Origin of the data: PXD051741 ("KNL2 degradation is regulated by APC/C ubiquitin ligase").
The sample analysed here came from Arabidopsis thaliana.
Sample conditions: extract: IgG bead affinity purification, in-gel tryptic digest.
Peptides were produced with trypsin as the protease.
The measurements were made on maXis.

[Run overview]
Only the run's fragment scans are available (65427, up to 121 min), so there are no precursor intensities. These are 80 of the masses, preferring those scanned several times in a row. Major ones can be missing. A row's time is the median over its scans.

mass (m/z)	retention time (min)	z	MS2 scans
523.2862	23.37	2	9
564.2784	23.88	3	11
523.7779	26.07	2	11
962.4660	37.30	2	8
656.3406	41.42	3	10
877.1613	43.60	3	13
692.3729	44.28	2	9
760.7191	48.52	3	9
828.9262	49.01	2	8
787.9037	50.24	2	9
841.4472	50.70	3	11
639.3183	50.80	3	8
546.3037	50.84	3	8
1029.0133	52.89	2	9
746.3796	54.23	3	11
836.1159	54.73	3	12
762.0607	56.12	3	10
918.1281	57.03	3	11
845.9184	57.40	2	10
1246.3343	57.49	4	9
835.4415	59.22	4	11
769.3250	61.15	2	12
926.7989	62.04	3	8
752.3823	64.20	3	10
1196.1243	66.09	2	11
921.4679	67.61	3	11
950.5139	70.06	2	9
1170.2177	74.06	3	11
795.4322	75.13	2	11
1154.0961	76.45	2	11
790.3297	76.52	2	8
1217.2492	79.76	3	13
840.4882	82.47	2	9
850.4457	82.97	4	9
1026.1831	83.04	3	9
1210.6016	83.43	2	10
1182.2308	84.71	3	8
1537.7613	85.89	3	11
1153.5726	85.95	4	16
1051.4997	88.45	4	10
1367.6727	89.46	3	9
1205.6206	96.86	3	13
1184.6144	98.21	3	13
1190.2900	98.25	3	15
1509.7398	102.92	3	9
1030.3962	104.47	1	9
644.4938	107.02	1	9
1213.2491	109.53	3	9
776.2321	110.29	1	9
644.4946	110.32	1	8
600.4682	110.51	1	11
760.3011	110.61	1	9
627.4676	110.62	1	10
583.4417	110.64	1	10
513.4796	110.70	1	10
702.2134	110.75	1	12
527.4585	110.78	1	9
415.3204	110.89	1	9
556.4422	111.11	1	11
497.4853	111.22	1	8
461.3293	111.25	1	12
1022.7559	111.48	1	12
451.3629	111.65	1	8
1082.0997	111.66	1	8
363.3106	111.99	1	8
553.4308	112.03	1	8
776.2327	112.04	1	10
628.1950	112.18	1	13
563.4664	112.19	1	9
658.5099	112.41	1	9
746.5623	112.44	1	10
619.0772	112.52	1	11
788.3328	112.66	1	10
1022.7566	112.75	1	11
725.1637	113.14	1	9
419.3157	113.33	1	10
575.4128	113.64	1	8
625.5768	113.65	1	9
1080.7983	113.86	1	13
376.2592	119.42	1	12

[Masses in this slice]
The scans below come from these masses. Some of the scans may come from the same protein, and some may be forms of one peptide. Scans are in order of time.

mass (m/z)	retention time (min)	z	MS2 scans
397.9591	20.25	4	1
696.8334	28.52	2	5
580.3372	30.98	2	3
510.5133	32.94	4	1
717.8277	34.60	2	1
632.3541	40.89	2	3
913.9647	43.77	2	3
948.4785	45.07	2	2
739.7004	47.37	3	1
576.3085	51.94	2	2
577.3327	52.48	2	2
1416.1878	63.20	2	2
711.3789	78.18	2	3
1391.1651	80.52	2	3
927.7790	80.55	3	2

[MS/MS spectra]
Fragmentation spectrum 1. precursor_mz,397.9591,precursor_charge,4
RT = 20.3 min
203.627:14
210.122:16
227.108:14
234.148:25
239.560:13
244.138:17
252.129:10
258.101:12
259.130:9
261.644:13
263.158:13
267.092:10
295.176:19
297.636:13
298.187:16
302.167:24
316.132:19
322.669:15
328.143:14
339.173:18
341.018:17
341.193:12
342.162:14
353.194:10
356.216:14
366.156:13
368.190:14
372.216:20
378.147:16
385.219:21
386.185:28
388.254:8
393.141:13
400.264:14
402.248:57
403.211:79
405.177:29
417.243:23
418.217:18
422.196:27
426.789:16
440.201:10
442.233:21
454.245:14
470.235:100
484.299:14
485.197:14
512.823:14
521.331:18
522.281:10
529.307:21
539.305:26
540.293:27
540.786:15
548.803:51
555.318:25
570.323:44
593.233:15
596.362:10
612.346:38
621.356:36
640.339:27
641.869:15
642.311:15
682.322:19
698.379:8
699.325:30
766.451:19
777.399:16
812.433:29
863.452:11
Marked peaks: b4-NH3^2 227.108, b2 244.138, y4-NH3^2 261.644, b3 341.193, y3-NH3 385.219, y3 402.248, b4 470.235, y4-NH3 522.281, y4 539.305, a6 612.346, b6 640.339, b11-H2O^2 642.311, b7 777.399
Putative peptide: SRPELGHLC[Carbamidomethyl]HNLR, 99%
Protein: Metal ion-binding protein (At3g62010, F4IX22)

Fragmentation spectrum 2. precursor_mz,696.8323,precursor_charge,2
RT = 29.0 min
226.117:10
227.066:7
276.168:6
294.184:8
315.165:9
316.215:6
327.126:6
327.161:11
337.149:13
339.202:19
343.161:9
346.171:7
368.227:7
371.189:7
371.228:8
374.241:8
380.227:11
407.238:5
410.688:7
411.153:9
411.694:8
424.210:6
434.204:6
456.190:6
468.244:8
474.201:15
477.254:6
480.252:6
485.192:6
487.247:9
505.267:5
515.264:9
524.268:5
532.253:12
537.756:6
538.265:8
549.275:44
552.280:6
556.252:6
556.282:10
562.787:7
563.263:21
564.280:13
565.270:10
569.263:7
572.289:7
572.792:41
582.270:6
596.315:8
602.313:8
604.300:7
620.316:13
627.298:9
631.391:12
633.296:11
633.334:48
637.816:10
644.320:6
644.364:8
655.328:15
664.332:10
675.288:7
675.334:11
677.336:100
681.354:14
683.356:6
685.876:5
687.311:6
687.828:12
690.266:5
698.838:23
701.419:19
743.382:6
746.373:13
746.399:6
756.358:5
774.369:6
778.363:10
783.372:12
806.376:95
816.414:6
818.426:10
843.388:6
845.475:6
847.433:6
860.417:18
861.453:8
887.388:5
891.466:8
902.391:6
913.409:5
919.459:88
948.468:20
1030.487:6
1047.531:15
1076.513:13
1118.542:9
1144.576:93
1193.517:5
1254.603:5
Marked peaks: PQ internal 226.117, PQI internal 339.202, b4-H2O 456.190, PQIE internal 468.244, b4 474.201, y9-H2O^2 515.264, y9^2 524.268, y4-NH3 532.253, y4 549.275, y10-NH3^2 564.280, y10^2 572.792, y5 620.316, y6 677.336, precursor-H2O^2 687.828, y7 806.376, y8 919.459, y9-NH3 1030.487, y9 1047.531, y10 1144.576
Putative peptide: M[Oxidation]TPQIEGAPNYR, 99%
Protein: Metal ion-binding protein (At3g62010, F4IX22)

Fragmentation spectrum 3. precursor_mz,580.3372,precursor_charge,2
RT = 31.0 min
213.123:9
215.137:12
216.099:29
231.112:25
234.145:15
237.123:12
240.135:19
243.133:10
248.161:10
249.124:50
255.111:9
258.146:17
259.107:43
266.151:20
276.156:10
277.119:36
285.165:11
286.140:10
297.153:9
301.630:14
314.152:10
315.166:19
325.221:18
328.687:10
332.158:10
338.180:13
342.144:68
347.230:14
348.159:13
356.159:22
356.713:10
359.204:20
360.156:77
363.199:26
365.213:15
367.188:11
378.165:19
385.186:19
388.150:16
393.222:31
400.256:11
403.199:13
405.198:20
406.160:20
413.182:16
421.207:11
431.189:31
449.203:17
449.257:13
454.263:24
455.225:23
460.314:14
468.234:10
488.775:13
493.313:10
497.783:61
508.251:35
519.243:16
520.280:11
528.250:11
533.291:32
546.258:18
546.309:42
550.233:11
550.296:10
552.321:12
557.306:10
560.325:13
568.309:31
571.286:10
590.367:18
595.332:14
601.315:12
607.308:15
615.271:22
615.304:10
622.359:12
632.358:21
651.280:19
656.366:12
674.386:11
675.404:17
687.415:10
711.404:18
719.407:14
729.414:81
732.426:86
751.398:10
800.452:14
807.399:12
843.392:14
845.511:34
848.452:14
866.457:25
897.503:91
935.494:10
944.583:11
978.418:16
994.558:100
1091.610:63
Marked peaks: b3 216.099, b4-H2O 297.153, b4 315.166, y4 460.314, y6 675.404, y7 732.426, y8 845.511, y9 944.583
Putative peptide: SGAVLGSQTVLK, 90%
Protein: Metal ion-binding protein (At3g62010, F4IX22)

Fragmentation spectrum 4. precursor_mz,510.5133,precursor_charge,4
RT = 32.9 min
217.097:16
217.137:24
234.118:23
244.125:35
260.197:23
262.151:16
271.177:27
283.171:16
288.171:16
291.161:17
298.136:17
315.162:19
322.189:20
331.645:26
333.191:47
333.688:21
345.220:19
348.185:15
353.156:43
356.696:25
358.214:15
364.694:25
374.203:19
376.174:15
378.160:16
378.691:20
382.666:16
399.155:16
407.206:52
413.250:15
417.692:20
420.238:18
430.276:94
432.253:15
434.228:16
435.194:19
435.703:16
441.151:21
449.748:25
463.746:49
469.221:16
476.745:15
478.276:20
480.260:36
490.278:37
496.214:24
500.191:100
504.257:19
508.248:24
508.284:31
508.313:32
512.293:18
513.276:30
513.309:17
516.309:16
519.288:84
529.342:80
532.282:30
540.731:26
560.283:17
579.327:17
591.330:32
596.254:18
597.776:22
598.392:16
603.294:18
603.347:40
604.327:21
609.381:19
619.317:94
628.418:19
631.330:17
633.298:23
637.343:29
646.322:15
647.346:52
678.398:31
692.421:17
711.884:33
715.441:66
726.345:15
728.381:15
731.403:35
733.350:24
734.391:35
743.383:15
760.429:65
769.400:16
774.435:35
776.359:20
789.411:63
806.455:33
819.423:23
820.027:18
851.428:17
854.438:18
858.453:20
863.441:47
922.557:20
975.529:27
Marked peaks: y2-NH3 271.177, y4-NH3 413.250, y4 430.276, y14^3 513.276, y5 529.342, y6 628.418, y13^2 711.884, y7 715.441, y14^2 769.400, y16-H2O^2 854.438, y16^2 863.441, y9 975.529
Putative peptide: IAESTDGRPHEMSVVAALR, 90%
Protein: Metal ion-binding protein (At3g62010, F4IX22)

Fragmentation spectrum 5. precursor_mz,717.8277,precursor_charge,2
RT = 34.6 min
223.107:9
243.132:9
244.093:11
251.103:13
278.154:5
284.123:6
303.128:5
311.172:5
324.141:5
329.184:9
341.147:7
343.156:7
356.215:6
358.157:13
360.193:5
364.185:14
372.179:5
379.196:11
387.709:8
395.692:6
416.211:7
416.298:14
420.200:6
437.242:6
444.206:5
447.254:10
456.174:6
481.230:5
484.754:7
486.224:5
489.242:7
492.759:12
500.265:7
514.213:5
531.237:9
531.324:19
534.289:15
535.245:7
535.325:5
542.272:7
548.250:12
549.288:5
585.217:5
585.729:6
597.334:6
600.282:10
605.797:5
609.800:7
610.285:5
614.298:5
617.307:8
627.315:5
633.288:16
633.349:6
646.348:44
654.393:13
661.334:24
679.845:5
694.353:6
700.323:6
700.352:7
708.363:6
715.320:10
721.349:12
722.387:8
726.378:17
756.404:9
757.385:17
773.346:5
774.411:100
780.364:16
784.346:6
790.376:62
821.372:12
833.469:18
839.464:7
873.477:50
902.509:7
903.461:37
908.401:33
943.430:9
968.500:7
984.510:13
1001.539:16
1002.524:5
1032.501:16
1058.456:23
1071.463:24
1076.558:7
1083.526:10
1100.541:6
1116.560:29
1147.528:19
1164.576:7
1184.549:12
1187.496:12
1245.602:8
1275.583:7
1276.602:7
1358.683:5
Marked peaks: a2 223.107, b2 251.103, y2 278.154, b3 364.185, y5 633.288, b6 715.320, b7-H2O 784.346, y7 821.372, y8 908.401, y9 1071.463, y10 1184.549
Putative peptide: SYLYSTSPEEMK, 90%
Protein: Metal ion-binding protein (At3g62010, F4IX22)
Likely interfering peptide: KGM[Oxidation]SQLELEDQVQDDLKR, charge 3, m/z 716.69; its peaks: y3 416.298, y4 531.324, b5 548.250, y5 646.348, b6 661.334, y6 774.411, b7 790.376, y7 873.477, b8 903.461, y8 1001.539, b9 1032.501, y9 1116.560, b10 1147.528, y10 1245.602, b11 1275.583, y11 1358.683

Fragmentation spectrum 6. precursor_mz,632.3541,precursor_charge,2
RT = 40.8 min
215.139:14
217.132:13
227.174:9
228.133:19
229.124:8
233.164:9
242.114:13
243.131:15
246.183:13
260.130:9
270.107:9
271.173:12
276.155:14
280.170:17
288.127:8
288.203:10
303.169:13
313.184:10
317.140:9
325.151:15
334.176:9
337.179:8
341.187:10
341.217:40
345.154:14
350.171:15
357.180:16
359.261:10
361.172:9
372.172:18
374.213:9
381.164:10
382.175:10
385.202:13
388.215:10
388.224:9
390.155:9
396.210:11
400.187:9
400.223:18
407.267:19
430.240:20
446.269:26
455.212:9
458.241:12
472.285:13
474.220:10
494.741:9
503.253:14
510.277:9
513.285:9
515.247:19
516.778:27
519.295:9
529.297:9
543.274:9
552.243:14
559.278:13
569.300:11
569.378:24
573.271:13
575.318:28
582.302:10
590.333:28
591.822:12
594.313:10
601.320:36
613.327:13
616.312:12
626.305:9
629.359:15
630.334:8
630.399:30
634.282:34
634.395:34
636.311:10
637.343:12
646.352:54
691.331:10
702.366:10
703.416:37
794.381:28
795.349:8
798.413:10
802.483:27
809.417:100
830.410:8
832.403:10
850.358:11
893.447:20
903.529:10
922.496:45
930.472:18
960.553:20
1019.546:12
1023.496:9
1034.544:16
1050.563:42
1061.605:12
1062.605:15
Marked peaks: y2 246.183, a3 276.155, y3 359.261, b4 361.172, y4 519.295, b6-H2O 543.274, y5 590.333, y6 703.416, y7 802.483, y8 903.529, y9 960.553, y10 1061.605, y10 iso1 1062.605
Putative peptide: TTTGTVIAC[Carbamidomethyl]LVK, 90%
Protein: Metal ion-binding protein (At3g62010, F4IX22)

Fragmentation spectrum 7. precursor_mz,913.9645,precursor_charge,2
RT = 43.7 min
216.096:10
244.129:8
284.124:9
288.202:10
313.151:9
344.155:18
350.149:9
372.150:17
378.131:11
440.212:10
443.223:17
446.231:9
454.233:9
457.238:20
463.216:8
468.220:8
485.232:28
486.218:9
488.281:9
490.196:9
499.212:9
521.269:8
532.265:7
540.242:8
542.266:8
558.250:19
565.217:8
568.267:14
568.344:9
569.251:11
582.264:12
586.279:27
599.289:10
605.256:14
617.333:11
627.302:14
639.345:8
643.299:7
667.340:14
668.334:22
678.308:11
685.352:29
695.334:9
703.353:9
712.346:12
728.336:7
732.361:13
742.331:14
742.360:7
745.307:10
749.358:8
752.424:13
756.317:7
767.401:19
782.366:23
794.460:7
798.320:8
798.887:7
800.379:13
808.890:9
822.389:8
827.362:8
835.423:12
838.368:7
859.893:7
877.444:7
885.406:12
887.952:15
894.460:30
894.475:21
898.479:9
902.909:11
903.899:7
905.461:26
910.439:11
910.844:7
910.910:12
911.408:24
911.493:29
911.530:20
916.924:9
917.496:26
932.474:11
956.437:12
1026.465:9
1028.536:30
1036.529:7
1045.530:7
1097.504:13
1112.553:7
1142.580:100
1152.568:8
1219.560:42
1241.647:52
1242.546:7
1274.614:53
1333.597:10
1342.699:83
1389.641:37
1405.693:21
Marked peaks: y2 288.202, a4 344.155, b4 372.150, a5 457.238, b5 485.232, y4 488.281, b6-H2O 568.267, b6-NH3 569.251, b6 586.279, y5 617.333, b7-H2O 667.340, b7-NH3 668.334, b7 685.352, b8-NH3 782.366, y7-H2O 800.379, b9-H2O 894.475, precursor-NH3^2 905.461, y9 1028.536, y10 1142.580, y11 1241.647, y12 1342.699
Putative peptide: AGENITVNLPNSEEAIR, 99%
Protein: Metal ion-binding protein (At3g62010, F4IX22)

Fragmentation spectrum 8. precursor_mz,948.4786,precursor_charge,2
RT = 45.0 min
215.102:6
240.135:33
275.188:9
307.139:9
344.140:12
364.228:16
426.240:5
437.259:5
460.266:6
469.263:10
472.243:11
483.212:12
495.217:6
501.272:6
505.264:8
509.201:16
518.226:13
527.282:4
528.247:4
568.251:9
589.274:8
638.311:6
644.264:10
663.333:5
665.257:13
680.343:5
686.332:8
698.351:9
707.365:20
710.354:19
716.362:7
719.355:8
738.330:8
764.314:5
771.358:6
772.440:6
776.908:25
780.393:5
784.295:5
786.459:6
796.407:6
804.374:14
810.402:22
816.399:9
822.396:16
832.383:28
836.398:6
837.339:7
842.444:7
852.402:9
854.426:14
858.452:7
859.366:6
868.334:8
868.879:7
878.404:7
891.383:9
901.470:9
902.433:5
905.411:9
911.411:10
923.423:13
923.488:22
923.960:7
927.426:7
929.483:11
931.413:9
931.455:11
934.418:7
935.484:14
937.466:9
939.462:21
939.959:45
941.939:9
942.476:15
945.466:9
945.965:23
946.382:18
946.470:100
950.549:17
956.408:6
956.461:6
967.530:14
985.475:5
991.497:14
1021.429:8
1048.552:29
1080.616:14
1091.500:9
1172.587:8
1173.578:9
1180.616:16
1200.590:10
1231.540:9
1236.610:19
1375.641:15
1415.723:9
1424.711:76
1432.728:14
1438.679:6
Marked peaks: b2 215.102, b3 344.140, b4 472.243, b6-H2O 698.351, b12-H2O^2 710.354, b6 716.362, b12^2 719.355, y13^2 776.908, b15-H2O^2 852.402, b8 931.455, precursor-H2O^2 939.462, precursor-NH3^2 939.959, b10 1173.578, y10 1180.616, y12 1424.711
Putative peptide: DVEKPFTNLEYTGINR, 90%
Protein: Metal ion-binding protein (At3g62010, F4IX22)

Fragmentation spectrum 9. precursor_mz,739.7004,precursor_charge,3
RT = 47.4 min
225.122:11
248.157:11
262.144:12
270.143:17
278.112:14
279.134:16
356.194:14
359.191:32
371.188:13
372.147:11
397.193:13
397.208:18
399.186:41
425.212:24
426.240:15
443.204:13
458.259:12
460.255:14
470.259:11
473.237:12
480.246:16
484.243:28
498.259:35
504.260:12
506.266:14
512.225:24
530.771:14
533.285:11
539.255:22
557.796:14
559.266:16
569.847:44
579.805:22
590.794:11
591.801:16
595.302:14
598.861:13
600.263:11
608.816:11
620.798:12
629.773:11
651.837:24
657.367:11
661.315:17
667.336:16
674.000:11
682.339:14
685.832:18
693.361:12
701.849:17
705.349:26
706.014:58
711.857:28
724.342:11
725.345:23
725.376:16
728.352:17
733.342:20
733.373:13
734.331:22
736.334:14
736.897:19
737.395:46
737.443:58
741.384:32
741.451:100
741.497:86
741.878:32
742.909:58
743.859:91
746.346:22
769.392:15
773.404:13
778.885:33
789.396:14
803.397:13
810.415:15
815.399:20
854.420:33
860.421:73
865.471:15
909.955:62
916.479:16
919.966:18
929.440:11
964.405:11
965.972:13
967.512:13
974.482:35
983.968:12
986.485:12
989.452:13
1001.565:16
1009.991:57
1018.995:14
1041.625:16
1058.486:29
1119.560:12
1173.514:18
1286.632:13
Marked peaks: b3 270.143, a4 371.188, PAEV internal 397.208, b4 399.186, y3 425.212, a5 470.259, b5-H2O 480.246, b5 498.259, b6 661.315, b13^2 701.849, y18^3 706.014, y13^2 778.885, b8 803.397, y6 815.399, y14^2 860.421, y15^2 909.955, b9 916.479, y7 929.440, y16-NH3^2 965.972, y16^2 974.482, y17^2 1009.991, y8 1058.486, y9 1173.514
Putative peptide: TPAEVYAALKDENYNISYR, 99%
Protein: Metal ion-binding protein (At3g62010, F4IX22)

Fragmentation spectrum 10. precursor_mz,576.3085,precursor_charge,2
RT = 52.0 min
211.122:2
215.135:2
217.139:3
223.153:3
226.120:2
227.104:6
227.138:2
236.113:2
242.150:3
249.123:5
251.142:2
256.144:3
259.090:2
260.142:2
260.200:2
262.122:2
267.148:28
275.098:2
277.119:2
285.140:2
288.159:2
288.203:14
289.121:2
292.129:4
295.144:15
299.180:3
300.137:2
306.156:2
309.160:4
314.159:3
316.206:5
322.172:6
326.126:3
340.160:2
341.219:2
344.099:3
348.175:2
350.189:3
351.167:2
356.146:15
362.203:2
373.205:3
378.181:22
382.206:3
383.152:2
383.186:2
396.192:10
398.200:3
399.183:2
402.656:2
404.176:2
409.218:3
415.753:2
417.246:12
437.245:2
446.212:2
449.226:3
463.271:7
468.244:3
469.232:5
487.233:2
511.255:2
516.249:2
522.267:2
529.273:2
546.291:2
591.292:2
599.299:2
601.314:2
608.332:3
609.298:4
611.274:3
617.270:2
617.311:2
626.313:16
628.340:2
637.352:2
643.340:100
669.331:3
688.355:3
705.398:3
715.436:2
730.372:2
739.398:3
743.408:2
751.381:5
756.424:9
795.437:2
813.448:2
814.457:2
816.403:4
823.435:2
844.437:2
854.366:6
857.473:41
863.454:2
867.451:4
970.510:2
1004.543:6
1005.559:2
Marked peaks: PE internal 227.104, FT internal 249.123, EE internal 259.090, a2 267.148, y2 288.203, b2 295.144, y5^2 322.172, PEE internal 356.146, b3-H2O 378.181, b3 396.192, y3 417.246, IPEE internal 469.232, y4 546.291, y5-NH3 626.313, y5 643.340, y6-NH3 739.398, y6 756.424, y7 857.473, y8 1004.543
Putative peptide: FFTIPEELR, 99%
Protein: Metal ion-binding protein (At3g62010, F4IX22)

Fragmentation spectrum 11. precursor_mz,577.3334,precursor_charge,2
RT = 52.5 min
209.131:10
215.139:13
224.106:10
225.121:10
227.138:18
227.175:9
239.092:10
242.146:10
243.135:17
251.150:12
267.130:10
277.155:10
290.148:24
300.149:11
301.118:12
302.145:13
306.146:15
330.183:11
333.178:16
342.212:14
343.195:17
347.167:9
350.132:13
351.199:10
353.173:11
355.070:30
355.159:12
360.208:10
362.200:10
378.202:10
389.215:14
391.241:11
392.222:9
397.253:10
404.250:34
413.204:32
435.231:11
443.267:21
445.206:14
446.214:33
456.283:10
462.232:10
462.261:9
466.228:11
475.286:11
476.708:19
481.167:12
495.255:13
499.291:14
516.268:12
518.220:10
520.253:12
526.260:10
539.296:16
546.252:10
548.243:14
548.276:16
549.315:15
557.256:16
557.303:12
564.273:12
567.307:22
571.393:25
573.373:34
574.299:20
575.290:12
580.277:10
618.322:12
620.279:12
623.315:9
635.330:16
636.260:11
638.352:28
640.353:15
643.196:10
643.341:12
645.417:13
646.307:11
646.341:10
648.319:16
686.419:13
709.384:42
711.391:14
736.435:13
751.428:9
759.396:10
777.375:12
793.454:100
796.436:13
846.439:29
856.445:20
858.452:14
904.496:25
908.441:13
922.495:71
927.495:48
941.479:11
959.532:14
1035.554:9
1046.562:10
Marked peaks: b2 227.175, y4 404.250, y5 567.307, y6 638.352, y7 709.384, y8 856.445, y9 927.495
Putative peptide: LIAFAAYLGSK, 90%
Protein: Metal ion-binding protein (At3g62010, F4IX22)

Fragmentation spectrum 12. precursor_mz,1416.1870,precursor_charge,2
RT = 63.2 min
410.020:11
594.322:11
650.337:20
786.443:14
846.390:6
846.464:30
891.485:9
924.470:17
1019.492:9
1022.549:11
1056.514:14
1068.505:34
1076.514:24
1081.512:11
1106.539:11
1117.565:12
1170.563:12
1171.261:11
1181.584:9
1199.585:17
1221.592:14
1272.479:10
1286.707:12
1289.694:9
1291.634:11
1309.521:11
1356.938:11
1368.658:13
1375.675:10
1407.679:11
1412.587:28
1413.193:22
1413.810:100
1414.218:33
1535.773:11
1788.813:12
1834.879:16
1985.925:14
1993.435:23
Marked peaks: y6 650.337, y8 846.464, b11 1181.584, precursor-NH3^2 1407.679, b17 1985.925
Putative peptide: ILVTDELPDGQM[Oxidation]VDQWEPVSTDSLK, 60%; or another sequence or form, 40%
Protein: Metal ion-binding protein (At3g62010, F4IX22), if the peptide is right

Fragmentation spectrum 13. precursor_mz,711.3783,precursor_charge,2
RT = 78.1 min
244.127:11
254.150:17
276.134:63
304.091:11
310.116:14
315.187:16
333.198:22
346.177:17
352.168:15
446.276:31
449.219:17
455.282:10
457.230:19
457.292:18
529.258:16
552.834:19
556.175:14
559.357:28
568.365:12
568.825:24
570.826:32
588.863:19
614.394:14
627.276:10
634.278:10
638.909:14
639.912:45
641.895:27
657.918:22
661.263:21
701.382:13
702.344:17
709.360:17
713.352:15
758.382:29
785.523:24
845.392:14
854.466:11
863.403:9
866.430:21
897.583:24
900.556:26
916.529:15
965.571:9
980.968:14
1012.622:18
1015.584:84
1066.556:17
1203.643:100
Marked peaks: b3 276.134, y2 333.198, y3 446.276, DDIL internal 457.230, y4 559.357, y6 785.523, b8-H2O 845.392, b8 863.403, y7 900.556, y8 1015.584, y10 1203.643
Putative peptide: AFGMDDILLLWK, 99%
Protein: Metal ion-binding protein (At3g62010, F4IX22)

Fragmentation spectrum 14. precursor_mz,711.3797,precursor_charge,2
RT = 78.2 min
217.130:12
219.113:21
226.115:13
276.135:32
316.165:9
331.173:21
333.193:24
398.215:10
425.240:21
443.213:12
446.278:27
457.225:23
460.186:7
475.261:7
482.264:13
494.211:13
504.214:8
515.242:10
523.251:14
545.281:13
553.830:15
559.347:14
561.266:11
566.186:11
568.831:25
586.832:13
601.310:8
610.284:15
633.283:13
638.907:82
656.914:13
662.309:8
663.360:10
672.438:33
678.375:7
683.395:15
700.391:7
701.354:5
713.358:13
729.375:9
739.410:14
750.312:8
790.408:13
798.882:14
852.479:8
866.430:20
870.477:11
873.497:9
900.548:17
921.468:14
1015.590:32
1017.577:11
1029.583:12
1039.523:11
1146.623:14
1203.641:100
The same precursor as scan 13 and at about the same time. The peaks in common include that scan's b3, y2, y3, y7, y8 and y10.
Marked peaks: b2 219.113, b3 276.135, y2-NH3 316.165, y2 333.193, y3 446.278, y5 672.438, b7 750.312, y7 900.548, y8 1015.590, y9 1146.623, y10 1203.641
Putative peptide: AFGMDDILLLWK, 99%
Protein: Metal ion-binding protein (At3g62010, F4IX22)

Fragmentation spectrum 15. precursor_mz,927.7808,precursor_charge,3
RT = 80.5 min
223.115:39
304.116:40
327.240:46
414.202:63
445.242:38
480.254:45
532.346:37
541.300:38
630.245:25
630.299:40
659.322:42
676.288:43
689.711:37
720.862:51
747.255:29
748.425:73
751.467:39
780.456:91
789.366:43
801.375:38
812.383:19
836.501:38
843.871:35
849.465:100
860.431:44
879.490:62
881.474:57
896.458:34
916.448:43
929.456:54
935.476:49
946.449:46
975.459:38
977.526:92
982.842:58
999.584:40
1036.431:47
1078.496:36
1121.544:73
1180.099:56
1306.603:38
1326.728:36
Marked peaks: b4 414.202, b6 676.288, y6 748.425, b7 789.366, y7 849.465, b8 975.459, y8 977.526
Putative peptide: DGQIFDLWENVDADSVQTPLEVYK, 90%
Protein: Metal ion-binding protein (At3g62010, F4IX22)

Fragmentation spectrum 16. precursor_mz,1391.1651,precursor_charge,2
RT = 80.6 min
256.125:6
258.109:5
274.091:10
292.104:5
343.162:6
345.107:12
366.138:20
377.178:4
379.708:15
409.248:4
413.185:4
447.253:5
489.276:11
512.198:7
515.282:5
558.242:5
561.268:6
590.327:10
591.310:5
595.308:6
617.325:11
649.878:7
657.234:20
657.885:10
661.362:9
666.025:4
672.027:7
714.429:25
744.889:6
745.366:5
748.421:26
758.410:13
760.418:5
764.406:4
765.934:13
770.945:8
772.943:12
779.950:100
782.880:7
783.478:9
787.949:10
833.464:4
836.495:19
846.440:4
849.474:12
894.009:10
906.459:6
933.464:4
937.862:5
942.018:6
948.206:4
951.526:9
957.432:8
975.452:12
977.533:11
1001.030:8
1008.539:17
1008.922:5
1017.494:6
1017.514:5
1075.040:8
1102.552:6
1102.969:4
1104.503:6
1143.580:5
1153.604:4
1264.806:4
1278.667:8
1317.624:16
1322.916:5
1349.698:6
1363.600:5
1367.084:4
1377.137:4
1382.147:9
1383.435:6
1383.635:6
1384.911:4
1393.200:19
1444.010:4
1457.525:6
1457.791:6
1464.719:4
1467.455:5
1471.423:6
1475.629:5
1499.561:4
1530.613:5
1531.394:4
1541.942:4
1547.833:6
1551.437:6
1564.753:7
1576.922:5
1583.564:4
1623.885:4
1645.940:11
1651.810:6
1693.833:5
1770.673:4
The same neutral mass as scan 15, at another charge and at about the same time. The peaks in common include scan 15's b8, y6, y7 and y8.
Marked peaks: y3 409.248, b5 561.268, y6 748.421, y7 849.474, b8-H2O 957.432, b8 975.452, y8 977.533, b9 1104.503, y11 1278.667, b11 1317.624, y12 1349.698, precursor-H2O^2 1382.147, y13 1464.719
Putative peptide: DGQIFDLWENVDADSVQTPLEVYK, 90%
Protein: Metal ion-binding protein (At3g62010, F4IX22)

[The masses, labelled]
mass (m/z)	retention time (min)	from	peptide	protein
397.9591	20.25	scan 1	SRPELGHLC[Carbamidomethyl]HNLR	Metal ion-binding protein (F4IX22)
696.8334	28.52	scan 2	M[Oxidation]TPQIEGAPNYR	Metal ion-binding protein (F4IX22)
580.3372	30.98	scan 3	SGAVLGSQTVLK	Metal ion-binding protein (F4IX22)
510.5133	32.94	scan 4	IAESTDGRPHEMSVVAALR	Metal ion-binding protein (F4IX22)
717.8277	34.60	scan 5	SYLYSTSPEEMK	Metal ion-binding protein (F4IX22)
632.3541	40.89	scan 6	TTTGTVIAC[Carbamidomethyl]LVK	Metal ion-binding protein (F4IX22)
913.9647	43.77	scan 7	AGENITVNLPNSEEAIR	Metal ion-binding protein (F4IX22)
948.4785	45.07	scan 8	DVEKPFTNLEYTGINR	Metal ion-binding protein (F4IX22)
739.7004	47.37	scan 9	TPAEVYAALKDENYNISYR	Metal ion-binding protein (F4IX22)
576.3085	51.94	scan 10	FFTIPEELR	Metal ion-binding protein (F4IX22)
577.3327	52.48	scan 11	LIAFAAYLGSK	Metal ion-binding protein (F4IX22)
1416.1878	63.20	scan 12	ILVTDELPDGQM[Oxidation]VDQWEPVSTDSLK (uncertain)	Metal ion-binding protein (F4IX22), if the peptide is right
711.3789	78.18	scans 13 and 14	AFGMDDILLLWK	Metal ion-binding protein (F4IX22)
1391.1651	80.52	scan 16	DGQIFDLWENVDADSVQTPLEVYK	Metal ion-binding protein (F4IX22)
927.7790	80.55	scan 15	DGQIFDLWENVDADSVQTPLEVYK	Metal ion-binding protein (F4IX22)

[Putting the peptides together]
- Scans 1, 2, 3, 4, 5, 6, 7, 8, 9, 10, 11, 13, 14, 15 and 16: 13 peptides of Metal ion-binding protein (At3g62010, F4IX22). These scans cover residues 38-49, 107-122, 266-282, 418-448, 576-599, 653-664, 719-730, 796-806, 845-853, 1038-1056, 1221-1232 and 1239-1251 of its 1254 residues. Scan 12 may belong here too.